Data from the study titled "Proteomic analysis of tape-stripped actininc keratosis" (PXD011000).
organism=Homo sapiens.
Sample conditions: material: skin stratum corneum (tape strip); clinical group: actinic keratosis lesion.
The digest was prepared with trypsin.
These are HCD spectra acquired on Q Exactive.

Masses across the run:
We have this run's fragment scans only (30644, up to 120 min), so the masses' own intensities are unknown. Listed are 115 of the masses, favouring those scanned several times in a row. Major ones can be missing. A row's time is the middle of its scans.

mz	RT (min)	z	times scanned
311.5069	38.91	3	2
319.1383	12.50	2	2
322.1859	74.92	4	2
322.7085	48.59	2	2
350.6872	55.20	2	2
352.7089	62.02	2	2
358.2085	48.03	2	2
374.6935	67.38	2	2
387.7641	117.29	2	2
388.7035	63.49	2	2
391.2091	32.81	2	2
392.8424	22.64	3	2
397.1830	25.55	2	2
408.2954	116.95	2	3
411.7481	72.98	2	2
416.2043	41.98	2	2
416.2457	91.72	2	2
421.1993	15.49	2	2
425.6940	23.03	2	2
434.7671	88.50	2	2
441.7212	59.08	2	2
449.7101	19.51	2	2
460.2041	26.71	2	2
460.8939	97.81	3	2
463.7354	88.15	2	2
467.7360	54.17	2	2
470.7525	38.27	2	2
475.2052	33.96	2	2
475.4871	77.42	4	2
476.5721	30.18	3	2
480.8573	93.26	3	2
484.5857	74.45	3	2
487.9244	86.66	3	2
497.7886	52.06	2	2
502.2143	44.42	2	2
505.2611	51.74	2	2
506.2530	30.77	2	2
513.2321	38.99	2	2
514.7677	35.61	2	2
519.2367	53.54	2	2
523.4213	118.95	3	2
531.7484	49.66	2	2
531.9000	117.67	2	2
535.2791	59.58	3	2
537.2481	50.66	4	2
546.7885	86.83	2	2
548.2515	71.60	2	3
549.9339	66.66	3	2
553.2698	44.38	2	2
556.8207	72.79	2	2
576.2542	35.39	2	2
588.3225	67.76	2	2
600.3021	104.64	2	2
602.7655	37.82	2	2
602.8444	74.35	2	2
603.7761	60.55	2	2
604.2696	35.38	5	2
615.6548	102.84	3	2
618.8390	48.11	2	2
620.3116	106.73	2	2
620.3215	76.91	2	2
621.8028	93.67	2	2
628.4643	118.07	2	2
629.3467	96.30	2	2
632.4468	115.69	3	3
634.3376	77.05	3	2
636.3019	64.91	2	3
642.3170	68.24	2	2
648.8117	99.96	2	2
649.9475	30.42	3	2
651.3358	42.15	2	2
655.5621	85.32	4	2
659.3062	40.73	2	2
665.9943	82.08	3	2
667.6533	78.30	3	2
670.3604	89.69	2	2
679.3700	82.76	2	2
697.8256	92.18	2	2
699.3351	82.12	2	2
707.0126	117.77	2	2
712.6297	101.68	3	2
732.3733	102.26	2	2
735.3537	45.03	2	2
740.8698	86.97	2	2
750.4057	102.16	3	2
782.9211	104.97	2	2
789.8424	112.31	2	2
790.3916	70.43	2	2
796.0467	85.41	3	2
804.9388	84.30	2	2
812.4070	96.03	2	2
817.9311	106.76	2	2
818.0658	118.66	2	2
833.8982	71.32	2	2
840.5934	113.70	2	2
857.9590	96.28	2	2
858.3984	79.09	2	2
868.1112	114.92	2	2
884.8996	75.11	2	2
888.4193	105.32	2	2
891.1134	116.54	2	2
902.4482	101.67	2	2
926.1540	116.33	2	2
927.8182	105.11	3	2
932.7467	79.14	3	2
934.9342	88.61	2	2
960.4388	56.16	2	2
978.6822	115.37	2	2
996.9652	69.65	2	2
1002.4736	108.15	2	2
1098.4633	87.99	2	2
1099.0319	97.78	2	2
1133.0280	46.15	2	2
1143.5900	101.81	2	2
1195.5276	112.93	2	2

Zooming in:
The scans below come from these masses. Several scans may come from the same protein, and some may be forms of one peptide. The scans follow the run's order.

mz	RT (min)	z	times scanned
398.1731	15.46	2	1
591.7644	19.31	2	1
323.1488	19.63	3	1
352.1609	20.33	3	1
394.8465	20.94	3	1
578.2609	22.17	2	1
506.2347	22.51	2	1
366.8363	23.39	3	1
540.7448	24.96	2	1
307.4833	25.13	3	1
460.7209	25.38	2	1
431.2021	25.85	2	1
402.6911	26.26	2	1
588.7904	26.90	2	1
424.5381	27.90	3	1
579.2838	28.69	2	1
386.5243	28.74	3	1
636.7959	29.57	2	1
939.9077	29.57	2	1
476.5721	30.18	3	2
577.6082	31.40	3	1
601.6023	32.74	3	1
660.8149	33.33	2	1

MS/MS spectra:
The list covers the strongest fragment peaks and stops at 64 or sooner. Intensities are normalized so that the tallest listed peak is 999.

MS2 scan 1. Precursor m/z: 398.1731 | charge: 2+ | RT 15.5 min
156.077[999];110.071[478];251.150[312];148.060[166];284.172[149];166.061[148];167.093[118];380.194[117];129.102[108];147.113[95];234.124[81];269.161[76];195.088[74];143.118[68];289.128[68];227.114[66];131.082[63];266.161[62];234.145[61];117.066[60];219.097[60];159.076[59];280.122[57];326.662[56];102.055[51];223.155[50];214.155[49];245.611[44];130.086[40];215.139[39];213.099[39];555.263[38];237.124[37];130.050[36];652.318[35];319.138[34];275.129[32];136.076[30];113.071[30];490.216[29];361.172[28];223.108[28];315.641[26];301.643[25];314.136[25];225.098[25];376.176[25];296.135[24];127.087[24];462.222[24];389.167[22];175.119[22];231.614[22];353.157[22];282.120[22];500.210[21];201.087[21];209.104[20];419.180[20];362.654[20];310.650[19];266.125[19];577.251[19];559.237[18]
Assigned peaks: 148.060 y1; 219.097 y2; 500.210 y5; 319.138 y6²⁺; 362.654 y7²⁺; 159.076 b2; 296.135 b3; 353.157 b4; 490.216 b5; 245.611 b5²⁺; 577.251 b6; 289.128 b6²⁺; 130.050 y1-H2O; 201.087 y2-H2O; 559.237 b6-H2O; 280.122 b6-H2O²⁺; 315.641 b7-H2O²⁺; 131.082 a2; 462.222 a5; 389.167 parent-H2O²⁺; 282.120 internal SHG; 419.180 internal SHGH; 102.055 immonium E; 110.071 immonium H
Best hit: ASHGHSAE
Posterior probability: 99%

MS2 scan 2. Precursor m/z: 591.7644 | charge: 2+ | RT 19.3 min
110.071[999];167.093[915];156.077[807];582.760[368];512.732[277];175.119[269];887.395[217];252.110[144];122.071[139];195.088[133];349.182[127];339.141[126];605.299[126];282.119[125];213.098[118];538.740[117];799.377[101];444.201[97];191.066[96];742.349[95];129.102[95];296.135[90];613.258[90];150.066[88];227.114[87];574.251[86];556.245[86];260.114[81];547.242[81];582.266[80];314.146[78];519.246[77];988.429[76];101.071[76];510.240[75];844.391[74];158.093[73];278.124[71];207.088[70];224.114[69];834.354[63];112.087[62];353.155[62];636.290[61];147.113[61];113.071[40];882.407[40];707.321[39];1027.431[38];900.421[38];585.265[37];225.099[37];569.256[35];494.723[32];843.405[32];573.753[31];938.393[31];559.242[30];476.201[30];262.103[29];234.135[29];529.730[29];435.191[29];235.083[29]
Compared with scan 1, this peptide measures about 387.18 Da heavier. The peaks in common include scan 1's b3 and b4. Moved by the same mass, divided by the ion's charge: that scan's y5 to 887.395 (y8 here), y6²⁺ to 512.732 (y9²⁺ here), y7²⁺ to 556.245 (y10²⁺ here).
Assigned peaks: 175.119 y1; 349.182 y3; 636.290 y6; 887.395 y8; 444.201 y8²⁺; 512.732 y9²⁺; 556.245 y10²⁺; 296.135 b3; 353.155 b4; 547.242 b5; 834.354 b8; 158.093 y1-NH3; 435.191 y8-H2O²⁺; 278.124 b3-H2O; 582.760 parent-H2O²⁺; 282.119 internal SHG; 339.141 internal GH(+57.02)S; 476.201 internal SHGH(+57.02); 110.071 immonium H; 112.087 immonium R-NH3
Best hit: ASHGH(+57.02)SAESSR
Posterior probability: 75%

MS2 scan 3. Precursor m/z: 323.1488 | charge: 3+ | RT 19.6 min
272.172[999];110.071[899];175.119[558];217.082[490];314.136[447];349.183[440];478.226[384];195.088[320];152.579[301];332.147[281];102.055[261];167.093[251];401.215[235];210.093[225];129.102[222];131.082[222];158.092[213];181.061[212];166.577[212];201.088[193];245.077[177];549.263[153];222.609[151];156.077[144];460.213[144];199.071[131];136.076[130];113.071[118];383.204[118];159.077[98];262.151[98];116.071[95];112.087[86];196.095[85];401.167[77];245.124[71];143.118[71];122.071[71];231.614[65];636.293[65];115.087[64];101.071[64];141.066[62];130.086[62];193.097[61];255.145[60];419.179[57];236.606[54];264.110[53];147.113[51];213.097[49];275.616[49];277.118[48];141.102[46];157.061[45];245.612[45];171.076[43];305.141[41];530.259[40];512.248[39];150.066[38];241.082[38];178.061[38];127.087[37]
Assigned peaks: 175.119 y1; 262.151 y2; 349.183 y3; 478.226 y4; 549.263 y5; 636.293 y6; 195.088 b2; 332.147 b3; 166.577 b3²⁺; 419.179 b4; 210.093 b4²⁺; 245.612 b5²⁺; 158.092 y1-NH3; 245.124 y2-NH3; 460.213 y4-H2O; 314.136 b3-H2O; 401.167 b4-H2O; 201.088 b4-H2O²⁺; 236.606 b5-H2O²⁺; 167.093 a2; 131.082 internal SA-CO; 141.066 internal SA-H2O; 159.077 internal SA; 199.071 internal ES-H2O; 217.082 internal ES; 102.055 immonium E; 110.071 immonium H; 112.087 immonium R-NH3
Best hit: HGHSAESSR
Posterior probability: 99%

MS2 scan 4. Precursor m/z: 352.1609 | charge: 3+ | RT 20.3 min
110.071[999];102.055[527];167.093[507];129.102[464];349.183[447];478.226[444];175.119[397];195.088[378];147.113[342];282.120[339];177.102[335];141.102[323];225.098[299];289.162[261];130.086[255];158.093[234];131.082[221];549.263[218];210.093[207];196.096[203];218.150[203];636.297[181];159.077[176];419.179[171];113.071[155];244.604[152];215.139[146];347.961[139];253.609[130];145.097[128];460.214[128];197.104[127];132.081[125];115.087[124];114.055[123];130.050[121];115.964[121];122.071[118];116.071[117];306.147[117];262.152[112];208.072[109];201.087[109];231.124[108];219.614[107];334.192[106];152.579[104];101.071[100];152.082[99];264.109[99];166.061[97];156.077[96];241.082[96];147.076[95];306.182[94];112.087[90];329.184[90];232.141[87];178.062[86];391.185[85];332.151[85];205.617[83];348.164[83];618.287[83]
Compared with scan 3, this peptide measures about 87.04 Da heavier. Shared peaks include that scan's y1, y2, y3, y4, y5 and y6. Shifted by that mass, divided by the ion's charge: that scan's b2 to 282.120 (b3 here), b3 to 419.179 (b4 here), b3²⁺ to 210.093 (b4²⁺ here), b4²⁺ to 253.609 (b5²⁺ here).
Assigned peaks: 175.119 y1; 262.152 y2; 349.183 y3; 478.226 y4; 549.263 y5; 636.297 y6; 225.098 b2; 282.120 b3; 419.179 b4; 210.093 b4²⁺; 253.609 b5²⁺; 158.093 y1-NH3; 460.214 y4-H2O; 618.287 y6-H2O; 264.109 b3-H2O; 201.087 b4-H2O²⁺; 244.604 b5-H2O²⁺; 197.104 a2; 391.185 a4; 102.055 immonium E; 110.071 immonium H; 112.087 immonium R-NH3
Best hit: SHGHSAESSR
Posterior probability: 99%

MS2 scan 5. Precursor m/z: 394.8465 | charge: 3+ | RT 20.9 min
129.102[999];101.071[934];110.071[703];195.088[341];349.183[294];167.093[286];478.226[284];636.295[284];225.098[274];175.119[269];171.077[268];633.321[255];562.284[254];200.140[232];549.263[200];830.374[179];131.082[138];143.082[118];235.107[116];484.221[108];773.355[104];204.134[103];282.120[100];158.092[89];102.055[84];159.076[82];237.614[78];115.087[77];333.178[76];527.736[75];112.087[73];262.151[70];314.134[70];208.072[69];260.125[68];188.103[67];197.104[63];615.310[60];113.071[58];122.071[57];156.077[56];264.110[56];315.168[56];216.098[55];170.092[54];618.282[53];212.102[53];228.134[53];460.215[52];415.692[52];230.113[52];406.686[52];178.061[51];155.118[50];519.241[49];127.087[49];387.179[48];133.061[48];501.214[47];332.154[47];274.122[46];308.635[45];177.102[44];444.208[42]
Relative to scan 4, the neutral mass is about 128.06 Da heavier. The peaks in common include scan 4's y1, y2, y3, y4, y5 and y6. Moved by the same mass, divided by the ion's charge: that scan's b4²⁺ to 274.122 (b5²⁺ here).
Assigned peaks: 175.119 y1; 262.151 y2; 349.183 y3; 478.226 y4; 549.263 y5; 636.295 y6; 773.355 y7; 387.179 y7²⁺; 830.374 y8; 415.692 y8²⁺; 484.221 y9²⁺; 527.736 y10²⁺; 216.098 b2; 274.122 b5²⁺; 158.092 y1-NH3; 332.154 y3-NH3; 460.215 y4-H2O; 618.282 y6-H2O; 406.686 y8-H2O²⁺; 308.635 b6-H2O²⁺; 101.071 a1; 188.103 a2; 131.082 internal SA-CO; 159.076 internal SA; 167.093 internal HG-CO; 195.088 internal HG; 197.104 internal SH-CO; 225.098 internal SH; 264.110 internal SHG-H2O; 282.120 internal SHG; 102.055 immonium E; 110.071 immonium H; 112.087 immonium R-NH3
Best hit: (+57.02)-ASHGHSAESSR
Posterior probability: 85%

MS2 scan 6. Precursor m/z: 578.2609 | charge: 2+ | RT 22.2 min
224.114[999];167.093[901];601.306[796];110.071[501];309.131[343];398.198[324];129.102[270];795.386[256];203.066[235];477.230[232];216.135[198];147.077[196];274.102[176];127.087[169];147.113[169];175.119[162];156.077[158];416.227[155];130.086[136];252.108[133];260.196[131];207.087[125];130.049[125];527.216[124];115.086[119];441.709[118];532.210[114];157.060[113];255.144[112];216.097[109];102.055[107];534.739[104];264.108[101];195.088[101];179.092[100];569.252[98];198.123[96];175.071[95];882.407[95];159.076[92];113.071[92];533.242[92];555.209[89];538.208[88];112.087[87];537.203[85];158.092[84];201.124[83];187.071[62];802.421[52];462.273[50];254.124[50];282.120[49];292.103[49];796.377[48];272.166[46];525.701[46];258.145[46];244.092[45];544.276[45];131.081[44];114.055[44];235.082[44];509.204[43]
Assigned peaks: 175.119 y1; 416.227 y4; 544.276 y5; 601.306 y6; 795.386 y7; 398.198 y7²⁺; 882.407 y8; 441.709 y8²⁺; 477.230 y9²⁺; 534.739 y10²⁺; 203.066 b2; 274.102 b3; 555.209 b5; 158.092 y1-NH3; 255.144 y2-NH3; 537.203 b5-H2O; 175.071 a2; 527.216 a5; 569.252 parent-H2O²⁺; 110.071 immonium H; 112.087 immonium R-NH3
Best hit: SDASH(+57.02)GQSGPR
Posterior probability: 90%

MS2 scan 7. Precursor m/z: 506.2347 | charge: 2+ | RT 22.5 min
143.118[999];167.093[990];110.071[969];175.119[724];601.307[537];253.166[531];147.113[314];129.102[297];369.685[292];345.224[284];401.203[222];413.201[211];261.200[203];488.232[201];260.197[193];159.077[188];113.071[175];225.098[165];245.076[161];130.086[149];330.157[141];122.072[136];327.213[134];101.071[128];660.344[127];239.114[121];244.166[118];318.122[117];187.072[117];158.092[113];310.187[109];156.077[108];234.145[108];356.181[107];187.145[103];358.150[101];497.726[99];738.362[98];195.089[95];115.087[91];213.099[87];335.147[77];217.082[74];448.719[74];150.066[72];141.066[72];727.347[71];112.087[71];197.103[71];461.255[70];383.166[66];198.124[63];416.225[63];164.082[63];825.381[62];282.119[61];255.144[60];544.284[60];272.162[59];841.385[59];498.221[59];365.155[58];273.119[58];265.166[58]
Against scan 6, the neutral mass is about 144.05 Da lighter. Recurring here: scan 6's y1, y4, y5 and y6. Shifted by that mass, divided by the ion's charge: scan 6's y8 to 738.362 (y7 here), y8²⁺ to 369.685 (y7²⁺ here).
Assigned peaks: 175.119 y1; 416.225 y4; 544.284 y5; 601.307 y6; 738.362 y7; 369.685 y7²⁺; 413.201 y8²⁺; 448.719 y9²⁺; 187.072 b2; 158.092 y1-NH3; 255.144 y2-NH3; 159.077 a2; 497.726 parent-NH3²⁺; 273.119 internal GQS; 282.119 internal SHG; 101.071 immonium Q; 110.071 immonium H; 112.087 immonium R-NH3
Best hit: DASHGQSGPR
Posterior probability: 99%

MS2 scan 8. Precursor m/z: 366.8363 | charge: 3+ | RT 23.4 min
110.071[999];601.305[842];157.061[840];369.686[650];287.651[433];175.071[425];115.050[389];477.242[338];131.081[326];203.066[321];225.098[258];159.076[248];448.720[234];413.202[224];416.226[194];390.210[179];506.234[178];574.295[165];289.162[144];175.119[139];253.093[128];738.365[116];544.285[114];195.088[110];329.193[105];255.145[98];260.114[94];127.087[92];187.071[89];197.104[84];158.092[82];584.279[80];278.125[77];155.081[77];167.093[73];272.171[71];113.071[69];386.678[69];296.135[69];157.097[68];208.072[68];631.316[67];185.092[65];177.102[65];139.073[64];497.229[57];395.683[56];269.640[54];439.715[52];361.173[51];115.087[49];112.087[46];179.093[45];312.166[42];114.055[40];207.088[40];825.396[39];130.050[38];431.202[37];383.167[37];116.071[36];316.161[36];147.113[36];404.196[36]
Compared with scan 6, this peptide measures about 57.02 Da lighter. Shared peaks include scan 6's b2, y1, y4, y5 and y6. Moved by the same mass, divided by the ion's charge: scan 6's y7 to 738.365, y7²⁺ to 369.686, y8 to 825.396, y8²⁺ to 413.202, y9²⁺ to 448.720.
Assigned peaks: 175.119 y1; 272.171 y2; 329.193 y3; 416.226 y4; 544.285 y5; 601.305 y6; 738.365 y7; 369.686 y7²⁺; 825.396 y8; 413.202 y8²⁺; 448.720 y9²⁺; 506.234 y10²⁺; 203.066 b2; 158.092 y1-NH3; 255.145 y2-NH3; 312.166 y3-NH3; 584.279 y6-NH3; 361.173 y7-NH3²⁺; 404.196 y8-H2O²⁺; 439.715 y9-H2O²⁺; 497.229 y10-H2O²⁺; 175.071 a2; 127.087 internal GP-CO; 131.081 internal AS-CO; 155.081 internal GP; 159.076 internal AS; 167.093 internal HG-CO; 187.071 internal DA; 195.088 internal HG; 197.104 internal SH-CO; 207.088 internal SH-H2O; 225.098 internal SH; 278.125 internal ASH-H2O; 296.135 internal ASH; 110.071 immonium H; 112.087 immonium R-NH3
Best hit: SDASHGQSGPR
Posterior probability: 99%

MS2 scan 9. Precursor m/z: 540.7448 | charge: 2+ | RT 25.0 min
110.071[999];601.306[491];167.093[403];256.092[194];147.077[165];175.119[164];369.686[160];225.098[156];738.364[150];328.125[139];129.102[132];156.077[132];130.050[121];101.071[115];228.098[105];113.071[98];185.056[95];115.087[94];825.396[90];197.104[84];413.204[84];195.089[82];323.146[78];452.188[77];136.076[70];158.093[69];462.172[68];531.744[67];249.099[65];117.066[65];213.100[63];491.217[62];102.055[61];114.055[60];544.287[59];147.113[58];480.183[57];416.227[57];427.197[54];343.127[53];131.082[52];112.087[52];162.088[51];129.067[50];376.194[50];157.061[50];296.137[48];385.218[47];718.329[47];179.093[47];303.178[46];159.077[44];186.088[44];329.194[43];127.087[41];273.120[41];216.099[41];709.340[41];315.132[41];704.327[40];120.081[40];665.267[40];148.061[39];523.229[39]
Relative to scan 8, this peptide measures about 18.01 Da lighter. The peaks in common include scan 8's y3, y4, y5, y6, y7, y7²⁺, y8 and y8²⁺. Shifted by that mass: scan 8's b2 to 185.056.
Assigned peaks: 175.119 y1; 329.194 y3; 416.227 y4; 544.287 y5; 601.306 y6; 738.364 y7; 369.686 y7²⁺; 825.396 y8; 413.204 y8²⁺; 185.056 b2; 256.092 b3; 343.127 b4; 480.183 b5; 665.267 b7; 158.093 y1-NH3; 462.172 b5-H2O; 157.061 a2; 228.098 a3; 315.132 a4; 452.188 a5; 531.744 parent-H2O²⁺; 131.082 internal AS-CO; 159.077 internal AS; 167.093 internal HG-CO; 186.088 internal GQ; 195.089 internal HG; 197.104 internal SH-CO; 216.099 internal QS; 225.098 internal SH; 273.120 internal GQS; 296.137 internal ASH; 323.146 internal HGQ; 101.071 immonium Q; 110.071 immonium H; 112.087 immonium R-NH3
Best hit: SD(-18.01)ASHGQSGPR
Posterior probability: 55%
Alternatives: S(-18.01)DASHGQSGPR (prob. 35%)

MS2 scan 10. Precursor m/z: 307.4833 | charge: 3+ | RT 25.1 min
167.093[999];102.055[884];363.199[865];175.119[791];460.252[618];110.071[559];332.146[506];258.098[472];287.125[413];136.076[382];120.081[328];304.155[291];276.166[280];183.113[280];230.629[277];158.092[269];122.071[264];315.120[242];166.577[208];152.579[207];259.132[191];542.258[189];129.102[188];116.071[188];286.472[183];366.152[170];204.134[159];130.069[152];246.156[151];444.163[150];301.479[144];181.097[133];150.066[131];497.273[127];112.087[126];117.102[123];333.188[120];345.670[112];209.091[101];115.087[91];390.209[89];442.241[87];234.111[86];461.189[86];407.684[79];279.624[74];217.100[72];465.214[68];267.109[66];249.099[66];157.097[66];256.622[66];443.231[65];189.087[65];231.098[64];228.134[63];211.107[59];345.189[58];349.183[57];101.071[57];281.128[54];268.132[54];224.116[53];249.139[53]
Assigned peaks: 175.119 y1; 276.166 y2; 363.199 y3; 460.252 y4; 230.629 y4²⁺; 332.146 b2; 166.577 b2²⁺; 461.189 b3; 231.098 b3²⁺; 279.624 b4²⁺; 158.092 y1-NH3; 345.189 y3-H2O; 442.241 y4-H2O; 167.093 a1; 304.155 a2; 301.479 parent-H2O³⁺; 189.087 internal ST; 249.099 internal HE-H2O; 267.109 internal HE; 102.055 immonium E; 110.071 immonium H; 112.087 immonium R-NH3
Best hit: (+57.02)-HHEPSTR
Posterior probability: 45%
Alternatives: HH(+57.02)EPSTR (prob. 15%); H(+57.02)HEPSTR (prob. 10%)

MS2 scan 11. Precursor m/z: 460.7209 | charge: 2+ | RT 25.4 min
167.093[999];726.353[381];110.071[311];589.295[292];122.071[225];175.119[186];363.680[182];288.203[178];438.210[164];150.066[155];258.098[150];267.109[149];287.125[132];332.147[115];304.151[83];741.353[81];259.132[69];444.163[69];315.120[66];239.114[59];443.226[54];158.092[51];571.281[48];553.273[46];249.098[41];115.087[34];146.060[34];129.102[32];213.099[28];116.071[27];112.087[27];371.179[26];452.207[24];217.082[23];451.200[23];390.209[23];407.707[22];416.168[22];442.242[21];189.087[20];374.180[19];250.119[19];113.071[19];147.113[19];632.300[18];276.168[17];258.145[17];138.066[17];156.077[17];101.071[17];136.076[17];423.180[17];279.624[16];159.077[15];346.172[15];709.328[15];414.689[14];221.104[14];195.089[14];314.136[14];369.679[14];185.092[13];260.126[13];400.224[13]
Assigned peaks: 175.119 y1; 276.168 y2; 589.295 y5; 726.353 y6; 363.680 y6²⁺; 195.089 b1; 332.147 b2; 279.624 b4²⁺; 158.092 y1-NH3; 346.172 y3-NH3; 442.242 y4-H2O; 443.226 y4-NH3; 571.281 y5-H2O; 709.328 y6-NH3; 314.136 b2-H2O; 167.093 a1; 304.151 a2; 452.207 parent-NH3²⁺; 185.092 internal PS; 189.087 internal ST; 239.114 internal HE-CO; 249.098 internal HE-H2O; 267.109 internal HE; 110.071 immonium H; 112.087 immonium R-NH3
Best hit: (+57.02)-HHEPSTR
Posterior probability: 75%
Alternatives: H(+57.02)HEPSTR (prob. 15%)

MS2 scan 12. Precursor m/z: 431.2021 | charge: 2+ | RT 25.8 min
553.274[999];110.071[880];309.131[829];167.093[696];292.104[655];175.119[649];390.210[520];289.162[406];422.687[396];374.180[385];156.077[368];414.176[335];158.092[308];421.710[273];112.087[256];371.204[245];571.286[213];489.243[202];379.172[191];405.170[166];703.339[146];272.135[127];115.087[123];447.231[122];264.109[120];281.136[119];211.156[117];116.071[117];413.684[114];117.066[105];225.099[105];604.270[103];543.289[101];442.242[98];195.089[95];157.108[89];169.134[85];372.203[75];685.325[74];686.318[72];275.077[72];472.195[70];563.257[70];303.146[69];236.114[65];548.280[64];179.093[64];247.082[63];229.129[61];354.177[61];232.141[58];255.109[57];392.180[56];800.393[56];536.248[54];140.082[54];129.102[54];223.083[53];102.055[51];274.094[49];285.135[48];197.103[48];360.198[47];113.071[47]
Assigned peaks: 175.119 y1; 390.210 y4; 553.274 y5; 374.180 y6²⁺; 309.131 b2; 472.195 b3; 157.108 y1-H2O; 158.092 y1-NH3; 229.129 y2-NH3; 372.203 y4-H2O; 536.248 y5-NH3; 292.104 b2-NH3; 281.136 a2; 422.687 parent-NH3²⁺; 110.071 immonium H; 112.087 immonium R-NH3
Best hit: NH(+57.02)YGSAR
Posterior probability: 85%

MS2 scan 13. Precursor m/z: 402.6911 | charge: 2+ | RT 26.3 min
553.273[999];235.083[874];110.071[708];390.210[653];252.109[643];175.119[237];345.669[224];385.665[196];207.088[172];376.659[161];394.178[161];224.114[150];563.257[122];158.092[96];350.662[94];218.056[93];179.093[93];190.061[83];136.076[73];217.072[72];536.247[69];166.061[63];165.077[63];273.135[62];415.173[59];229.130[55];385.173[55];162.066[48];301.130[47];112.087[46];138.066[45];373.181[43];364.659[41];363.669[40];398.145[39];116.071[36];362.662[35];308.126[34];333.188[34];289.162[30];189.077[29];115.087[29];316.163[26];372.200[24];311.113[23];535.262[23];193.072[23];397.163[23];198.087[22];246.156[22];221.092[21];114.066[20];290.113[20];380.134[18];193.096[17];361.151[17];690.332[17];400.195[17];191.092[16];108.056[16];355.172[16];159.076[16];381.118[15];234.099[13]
Relative to scan 12, the neutral mass is about 57.02 Da lighter. The peaks in common include that scan's y1, y4 and y5. Shifted by that mass, divided by the ion's charge: that scan's b2 to 252.109, b3 to 415.173, y6²⁺ to 345.669.
Assigned peaks: 175.119 y1; 246.156 y2; 333.188 y3; 390.210 y4; 553.273 y5; 690.332 y6; 345.669 y6²⁺; 252.109 b2; 415.173 b3; 158.092 y1-NH3; 229.130 y2-NH3; 316.163 y3-NH3; 372.200 y4-H2O; 373.181 y4-NH3; 535.262 y5-H2O; 536.247 y5-NH3; 234.099 b2-H2O; 235.083 b2-NH3; 397.163 b3-H2O; 398.145 b3-NH3; 224.114 a2; 394.178 parent-NH3²⁺; 159.076 internal SA; 193.096 internal YG-CO; 221.092 internal YG; 273.135 internal HY-CO; 290.113 internal YGS-H2O; 301.130 internal HY; 308.126 internal YGS; 110.071 immonium H; 112.087 immonium R-NH3; 136.076 immonium Y
Best hit: NHYGSAR
Posterior probability: 99%

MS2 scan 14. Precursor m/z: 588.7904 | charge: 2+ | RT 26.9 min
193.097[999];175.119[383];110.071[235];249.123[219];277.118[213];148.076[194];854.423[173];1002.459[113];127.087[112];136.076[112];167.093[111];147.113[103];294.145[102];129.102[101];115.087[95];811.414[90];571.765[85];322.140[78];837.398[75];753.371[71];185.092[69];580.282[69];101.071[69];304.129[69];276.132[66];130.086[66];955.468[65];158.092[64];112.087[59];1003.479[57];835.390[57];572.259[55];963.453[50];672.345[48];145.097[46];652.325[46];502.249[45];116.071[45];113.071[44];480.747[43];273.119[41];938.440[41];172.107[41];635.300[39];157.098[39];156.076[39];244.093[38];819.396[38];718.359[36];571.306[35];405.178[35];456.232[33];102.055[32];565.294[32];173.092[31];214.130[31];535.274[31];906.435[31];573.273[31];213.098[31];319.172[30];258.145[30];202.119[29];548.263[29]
Assigned peaks: 175.119 y1; 835.390 y8; 963.453 y9; 214.130 b1; 573.273 b5; 672.345 b6; 1002.459 b9; 158.092 y1-NH3; 273.119 y2-NH3; 294.145 y5-NH3²⁺; 101.071 immonium Q; 112.087 immonium R-NH3
Best hit: (+57.02)-RQGSSVSQDR
Posterior probability: 85%

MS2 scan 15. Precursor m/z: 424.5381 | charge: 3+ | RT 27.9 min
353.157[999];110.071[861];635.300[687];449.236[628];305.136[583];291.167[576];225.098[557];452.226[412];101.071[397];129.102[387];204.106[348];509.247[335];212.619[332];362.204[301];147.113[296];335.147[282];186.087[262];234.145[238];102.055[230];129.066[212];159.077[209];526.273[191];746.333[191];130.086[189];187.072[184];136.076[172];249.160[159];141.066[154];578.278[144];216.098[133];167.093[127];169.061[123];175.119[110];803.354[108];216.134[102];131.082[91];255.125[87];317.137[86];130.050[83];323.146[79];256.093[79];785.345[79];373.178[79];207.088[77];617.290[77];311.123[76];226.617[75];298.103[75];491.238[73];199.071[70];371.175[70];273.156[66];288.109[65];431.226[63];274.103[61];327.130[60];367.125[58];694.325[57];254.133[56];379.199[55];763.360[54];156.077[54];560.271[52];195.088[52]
Assigned peaks: 147.113 y1; 234.145 y2; 291.167 y3; 362.204 y4; 449.236 y5; 578.278 y6; 635.300 y7; 763.360 y8; 225.098 b2; 353.157 b3; 452.226 b4; 226.617 b4²⁺; 509.247 b5; 255.125 b5²⁺; 694.325 b7; 129.102 y1-H2O; 130.086 y1-NH3; 216.134 y2-H2O; 273.156 y3-H2O; 431.226 y5-H2O; 560.271 y6-H2O; 617.290 y7-H2O; 746.333 y8-NH3; 373.178 y8-H2O²⁺; 803.354 y9-NH3; 207.088 b2-H2O; 335.147 b3-H2O; 491.238 b5-H2O; 129.066 internal AG; 131.082 internal SA-CO; 141.066 internal SA-H2O; 159.077 internal SA; 169.061 internal GE-H2O; 186.087 internal GQ; 187.072 internal GE; 216.098 internal SQ; 256.093 internal GES-H2O; 274.103 internal GES; 101.071 immonium Q; 102.055 immonium E; 110.071 immonium H
Best hit: HSQVGQGESAGSK
Posterior probability: 99%

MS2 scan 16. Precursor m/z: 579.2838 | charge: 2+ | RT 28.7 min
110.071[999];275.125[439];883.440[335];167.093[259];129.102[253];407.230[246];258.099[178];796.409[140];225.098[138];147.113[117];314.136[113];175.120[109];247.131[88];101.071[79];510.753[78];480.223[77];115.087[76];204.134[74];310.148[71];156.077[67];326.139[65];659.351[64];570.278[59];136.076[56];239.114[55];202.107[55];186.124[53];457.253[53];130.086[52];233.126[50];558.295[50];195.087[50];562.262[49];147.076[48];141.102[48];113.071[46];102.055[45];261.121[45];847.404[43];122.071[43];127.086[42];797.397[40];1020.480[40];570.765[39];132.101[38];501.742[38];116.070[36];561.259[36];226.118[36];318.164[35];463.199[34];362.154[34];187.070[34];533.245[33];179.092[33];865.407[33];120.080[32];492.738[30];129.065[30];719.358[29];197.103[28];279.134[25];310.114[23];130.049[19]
Assigned peaks: 175.120 y1; 457.253 y4; 558.295 y5; 659.351 y6; 796.409 y7; 883.440 y8; 510.753 y9²⁺; 275.125 b2; 362.154 b3; 501.742 y9-H2O²⁺; 247.131 a2; 570.278 parent-H2O²⁺; 570.765 parent-NH3²⁺; 197.103 internal HS-CO; 225.098 internal HS; 226.118 internal PQ; 239.114 internal HT; 101.071 immonium Q; 110.071 immonium H
Best hit: HHSHTTPQGR
Posterior probability: 99%

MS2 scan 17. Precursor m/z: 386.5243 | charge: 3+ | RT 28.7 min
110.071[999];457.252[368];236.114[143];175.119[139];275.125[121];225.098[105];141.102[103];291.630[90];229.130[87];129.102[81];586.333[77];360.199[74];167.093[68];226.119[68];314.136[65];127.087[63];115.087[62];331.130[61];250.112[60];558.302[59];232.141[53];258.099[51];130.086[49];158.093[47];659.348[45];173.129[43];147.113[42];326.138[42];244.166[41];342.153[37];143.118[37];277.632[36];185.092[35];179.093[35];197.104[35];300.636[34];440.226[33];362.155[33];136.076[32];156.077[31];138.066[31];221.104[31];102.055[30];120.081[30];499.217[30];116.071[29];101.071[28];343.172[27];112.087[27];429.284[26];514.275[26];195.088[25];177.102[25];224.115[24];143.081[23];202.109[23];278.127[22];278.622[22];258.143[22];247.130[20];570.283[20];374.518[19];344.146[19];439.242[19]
Same neutral mass as scan 16, at another charge and at about the same time. Shared peaks include scan 16's b2, b3, y1, y4, y5 and y6.
Assigned peaks: 175.119 y1; 232.141 y2; 360.199 y3; 457.252 y4; 229.130 y4²⁺; 558.302 y5; 659.348 y6; 275.125 b2; 138.066 b2²⁺; 362.155 b3; 499.217 b4; 250.112 b4²⁺; 300.636 b5²⁺; 158.093 y1-NH3; 343.172 y3-NH3; 439.242 y4-H2O; 440.226 y4-NH3; 344.146 b3-H2O; 291.630 b5-H2O²⁺; 342.153 b6-H2O²⁺; 247.130 a2; 197.104 internal HS-CO; 225.098 internal HS; 226.119 internal PQ; 101.071 immonium Q; 110.071 immonium H; 112.087 immonium R-NH3
Best hit: HHSHTTPQGR
Posterior probability: 99%

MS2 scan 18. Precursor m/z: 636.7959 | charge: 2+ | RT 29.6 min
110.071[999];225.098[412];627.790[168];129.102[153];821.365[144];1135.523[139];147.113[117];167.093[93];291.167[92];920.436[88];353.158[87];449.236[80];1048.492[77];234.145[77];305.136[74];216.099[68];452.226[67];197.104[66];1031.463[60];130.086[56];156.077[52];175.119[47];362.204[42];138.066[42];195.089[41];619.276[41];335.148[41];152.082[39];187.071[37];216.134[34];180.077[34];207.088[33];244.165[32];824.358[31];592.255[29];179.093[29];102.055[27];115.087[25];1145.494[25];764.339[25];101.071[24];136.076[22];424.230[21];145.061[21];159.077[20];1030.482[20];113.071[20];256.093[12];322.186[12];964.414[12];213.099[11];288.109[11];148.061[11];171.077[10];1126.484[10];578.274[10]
Compared with scan 15, the neutral mass is about 0.98 Da heavier. Shared peaks include that scan's b3, b4, y1, y2, y3, y4, y5 and y6. Shifted by that mass: that scan's y8 to 764.339.
Assigned peaks: 147.113 y1; 234.145 y2; 291.167 y3; 362.204 y4; 449.236 y5; 578.274 y6; 764.339 y8; 821.365 y9; 920.436 y10; 1048.492 y11; 1135.523 y12; 225.098 b2; 353.158 b3; 452.226 b4; 824.358 b8; 1126.484 b12; 129.102 y1-H2O; 130.086 y1-NH3; 216.134 y2-H2O; 1030.482 y11-H2O; 1031.463 y11-NH3; 207.088 b2-H2O; 335.148 b3-H2O; 964.414 b10-H2O; 197.104 a2; 424.230 a4; 627.790 parent-H2O²⁺; 145.061 internal GS; 159.077 internal SA; 187.071 internal GQ(+0.98); 216.099 internal SQ; 101.071 immonium Q; 102.055 immonium E; 110.071 immonium H
Best hit: HSQVGQ(+0.98)GESAGSK
Posterior probability: 95%

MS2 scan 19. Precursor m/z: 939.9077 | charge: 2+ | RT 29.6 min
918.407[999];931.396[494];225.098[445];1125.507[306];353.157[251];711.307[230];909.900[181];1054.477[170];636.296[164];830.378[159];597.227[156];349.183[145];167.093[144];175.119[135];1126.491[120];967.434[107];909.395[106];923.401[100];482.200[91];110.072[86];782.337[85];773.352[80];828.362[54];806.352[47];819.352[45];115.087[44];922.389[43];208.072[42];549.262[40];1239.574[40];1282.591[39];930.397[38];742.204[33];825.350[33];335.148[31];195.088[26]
Assigned peaks: 175.119 y1; 349.183 y3; 549.262 y5; 636.296 y6; 773.352 y7; 830.378 y8; 967.434 y9; 1125.507 y11; 225.098 b2; 353.157 b3; 482.200 b4; 597.227 b5; 335.148 b3-H2O; 806.352 b7-H2O; 167.093 internal HG-CO; 195.088 internal HG; 110.072 immonium H
Best hit: SHQEDRASHGHSAESSR as its M+1 isotope
Posterior probability: 80%
Alternatives: SHQ(+0.98)EDRASHGHSAESSR (prob. 10%)

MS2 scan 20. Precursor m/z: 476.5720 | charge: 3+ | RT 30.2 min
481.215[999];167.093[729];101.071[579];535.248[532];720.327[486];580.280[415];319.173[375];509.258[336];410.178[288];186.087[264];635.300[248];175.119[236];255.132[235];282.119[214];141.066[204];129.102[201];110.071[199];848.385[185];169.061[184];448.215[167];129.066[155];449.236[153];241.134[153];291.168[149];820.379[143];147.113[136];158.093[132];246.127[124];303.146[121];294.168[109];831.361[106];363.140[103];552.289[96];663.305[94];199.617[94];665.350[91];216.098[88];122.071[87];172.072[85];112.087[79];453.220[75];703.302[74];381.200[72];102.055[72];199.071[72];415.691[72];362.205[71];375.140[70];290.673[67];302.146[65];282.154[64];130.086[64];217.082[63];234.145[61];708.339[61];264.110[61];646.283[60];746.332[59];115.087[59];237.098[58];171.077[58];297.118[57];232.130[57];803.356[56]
Against scan 15, the neutral mass is about 156.10 Da heavier. Recurring here: that scan's y1, y2, y3, y4, y5 and y7. Shifted by that mass: scan 15's b2 to 381.200 (b3 here), b3 to 509.258 (b4 here), b5 to 665.350 (b6 here).
Assigned peaks: 147.113 y1; 234.145 y2; 291.168 y3; 362.205 y4; 449.236 y5; 635.300 y7; 820.379 y9; 294.168 b2; 381.200 b3; 509.258 b4; 255.132 b4²⁺; 665.350 b6; 129.102 y1-H2O; 130.086 y1-NH3; 746.332 y8-NH3; 803.356 y9-NH3; 246.127 b4-H2O²⁺; 216.098 internal SAG; 101.071 immonium Q; 102.055 immonium E; 110.071 immonium H; 112.087 immonium R-NH3
Best hit: RHSQVGQGESAGSK
Posterior probability: 99%

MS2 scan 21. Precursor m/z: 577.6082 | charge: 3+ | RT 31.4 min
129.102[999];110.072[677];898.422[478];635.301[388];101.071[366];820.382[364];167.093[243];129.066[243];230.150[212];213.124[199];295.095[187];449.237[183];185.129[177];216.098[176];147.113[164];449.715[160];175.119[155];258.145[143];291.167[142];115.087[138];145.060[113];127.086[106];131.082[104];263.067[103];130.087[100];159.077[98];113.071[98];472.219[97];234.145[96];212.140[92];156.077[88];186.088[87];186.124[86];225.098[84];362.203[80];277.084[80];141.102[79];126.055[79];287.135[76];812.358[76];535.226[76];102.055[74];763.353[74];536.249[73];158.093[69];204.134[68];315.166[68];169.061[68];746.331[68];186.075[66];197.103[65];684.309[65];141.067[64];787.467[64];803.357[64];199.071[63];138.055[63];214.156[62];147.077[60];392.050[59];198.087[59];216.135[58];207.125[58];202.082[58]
Compared with scan 18, the neutral mass is about 458.23 Da heavier. Recurring here: that scan's y1, y2, y3, y4 and y5.
Assigned peaks: 147.113 y1; 234.145 y2; 291.167 y3; 362.203 y4; 449.237 y5; 635.301 y7; 763.353 y8; 820.382 y9; 129.066 b2; 216.098 b3; 812.358 b8; 129.102 y1-H2O; 130.087 y1-NH3; 216.135 y2-H2O; 746.331 y8-NH3; 803.357 y9-NH3; 198.087 b3-H2O; 101.071 a2; 102.055 immonium E; 110.072 immonium H
Best hit: AGSSRHSQ(+0.98)VGQGESAGSK
Posterior probability: 90%

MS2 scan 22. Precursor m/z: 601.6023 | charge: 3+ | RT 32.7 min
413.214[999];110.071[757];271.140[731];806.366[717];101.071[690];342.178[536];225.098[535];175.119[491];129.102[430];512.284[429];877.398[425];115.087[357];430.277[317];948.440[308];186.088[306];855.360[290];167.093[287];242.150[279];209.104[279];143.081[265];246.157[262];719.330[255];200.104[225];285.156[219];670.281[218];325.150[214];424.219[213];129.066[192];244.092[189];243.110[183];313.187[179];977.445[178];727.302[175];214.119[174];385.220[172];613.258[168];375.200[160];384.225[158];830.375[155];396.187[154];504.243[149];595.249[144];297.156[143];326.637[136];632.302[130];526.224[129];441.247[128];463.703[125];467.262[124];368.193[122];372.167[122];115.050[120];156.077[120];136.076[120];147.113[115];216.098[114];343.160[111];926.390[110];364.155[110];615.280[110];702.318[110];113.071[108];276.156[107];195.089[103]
Assigned peaks: 175.119 y1; 246.157 y2; 375.200 y3; 504.243 y4; 632.302 y5; 719.330 y6; 806.366 y7; 877.398 y8; 948.440 y9; 209.104 b2; 526.224 b5; 613.258 b6; 670.281 b7; 727.302 b8; 364.155 b8²⁺; 855.360 b9; 926.390 b10; 463.703 b10²⁺; 615.280 y5-NH3; 595.249 b6-H2O; 326.637 b7-H2O²⁺; 243.110 internal GGQ; 271.140 internal QAA; 101.071 immonium Q; 110.071 immonium H
Best hit: HAETSSGGQAASSQEQ(+0.98)AR
Posterior probability: 99%

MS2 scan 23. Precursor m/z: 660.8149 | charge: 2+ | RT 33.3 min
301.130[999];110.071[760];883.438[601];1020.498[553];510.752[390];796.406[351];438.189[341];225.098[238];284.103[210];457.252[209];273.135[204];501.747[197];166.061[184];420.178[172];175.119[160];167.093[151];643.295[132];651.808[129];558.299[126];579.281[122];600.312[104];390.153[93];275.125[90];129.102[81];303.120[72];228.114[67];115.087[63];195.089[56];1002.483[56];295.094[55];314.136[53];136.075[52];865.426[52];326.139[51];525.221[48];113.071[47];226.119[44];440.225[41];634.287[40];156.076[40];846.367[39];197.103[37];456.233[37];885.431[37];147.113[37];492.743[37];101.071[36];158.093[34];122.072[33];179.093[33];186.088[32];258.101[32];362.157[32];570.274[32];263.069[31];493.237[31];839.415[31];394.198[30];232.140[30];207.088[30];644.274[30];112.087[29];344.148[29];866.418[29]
Compared with scan 16, this peptide measures about 163.06 Da heavier. Recurring here: scan 16's y1, y4, y5, y7, y8 and y9²⁺. Shifted by that mass: that scan's b2 to 438.189 (b3 here), b3 to 525.221 (b4 here).
Assigned peaks: 175.119 y1; 232.140 y2; 457.252 y4; 558.299 y5; 796.406 y7; 883.438 y8; 1020.498 y9; 510.752 y9²⁺; 579.281 y10²⁺; 301.130 b2; 438.189 b3; 525.221 b4; 158.093 y1-NH3; 440.225 y4-NH3; 865.426 y8-H2O; 866.418 y8-NH3; 1002.483 y9-H2O; 501.747 y9-H2O²⁺; 570.274 y10-H2O²⁺; 420.178 b3-H2O; 644.274 b5-H2O; 846.367 b7-H2O; 273.135 a2; 651.808 parent-H2O²⁺; 186.088 internal QG; 197.103 internal HS-CO; 207.088 internal HS-H2O; 225.098 internal HS; 226.119 internal PQ; 275.125 internal HH; 344.148 internal HHS-H2O; 362.157 internal HHS; 101.071 immonium Q; 110.071 immonium H; 112.087 immonium R-NH3; 136.075 immonium Y
Best hit: YHHSHTTPQGR
Posterior probability: 99%

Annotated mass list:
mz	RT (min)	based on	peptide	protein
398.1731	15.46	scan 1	ASHGHSAE	FLG
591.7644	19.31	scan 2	ASHGH(+57.02)SAESSR (uncertain)	FLG, if the peptide is right
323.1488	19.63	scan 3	HGHSAESSR	FLG
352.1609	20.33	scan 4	SHGHSAESSR	FLG
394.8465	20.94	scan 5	(+57.02)-ASHGHSAESSR	FLG
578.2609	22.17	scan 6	SDASH(+57.02)GQSGPR	FLG
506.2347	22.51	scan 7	DASHGQSGPR	FLG
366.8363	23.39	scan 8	SDASHGQSGPR	FLG
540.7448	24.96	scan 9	SD(-18.01)ASHGQSGPR (site uncertain)	FLG
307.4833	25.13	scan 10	(+57.02)-HHEPSTR (only a guess)	FLG, if the peptide is right
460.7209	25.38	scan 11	(+57.02)-HHEPSTR (site uncertain)	FLG
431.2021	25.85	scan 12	NH(+57.02)YGSAR	FLG
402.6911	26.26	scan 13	NHYGSAR	FLG
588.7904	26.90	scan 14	(+57.02)-RQGSSVSQDR	FLG
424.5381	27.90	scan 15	HSQVGQGESAGSK	FLG
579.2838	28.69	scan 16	HHSHTTPQGR	FLG
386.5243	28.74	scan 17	HHSHTTPQGR	FLG
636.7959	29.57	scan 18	HSQVGQ(+0.98)GESAGSK	FLG
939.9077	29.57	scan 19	SHQEDRASHGHSAESSR as its M+1 isotope (uncertain)	FLG
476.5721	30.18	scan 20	RHSQVGQGESAGSK	FLG
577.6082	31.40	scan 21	AGSSRHSQ(+0.98)VGQGESAGSK	FLG
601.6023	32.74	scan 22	HAETSSGGQAASSQEQ(+0.98)AR	FLG
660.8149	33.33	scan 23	YHHSHTTPQGR	FLG

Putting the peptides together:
- Scans 1, 3, 4, 5, 6, 7, 8, 9, 11, 12, 13, 14, 15, 16, 17, 18, 19, 20, 21, 22 and 23: 16 peptides of Filaggrin (FLG, P20930). These scans cover residues 1517-1538, 1561-1585, 1589-1598, 1617-1623, 1635-1651 and 1657-1674 of its 4061 residues. Scans 2 and 10 may belong here too.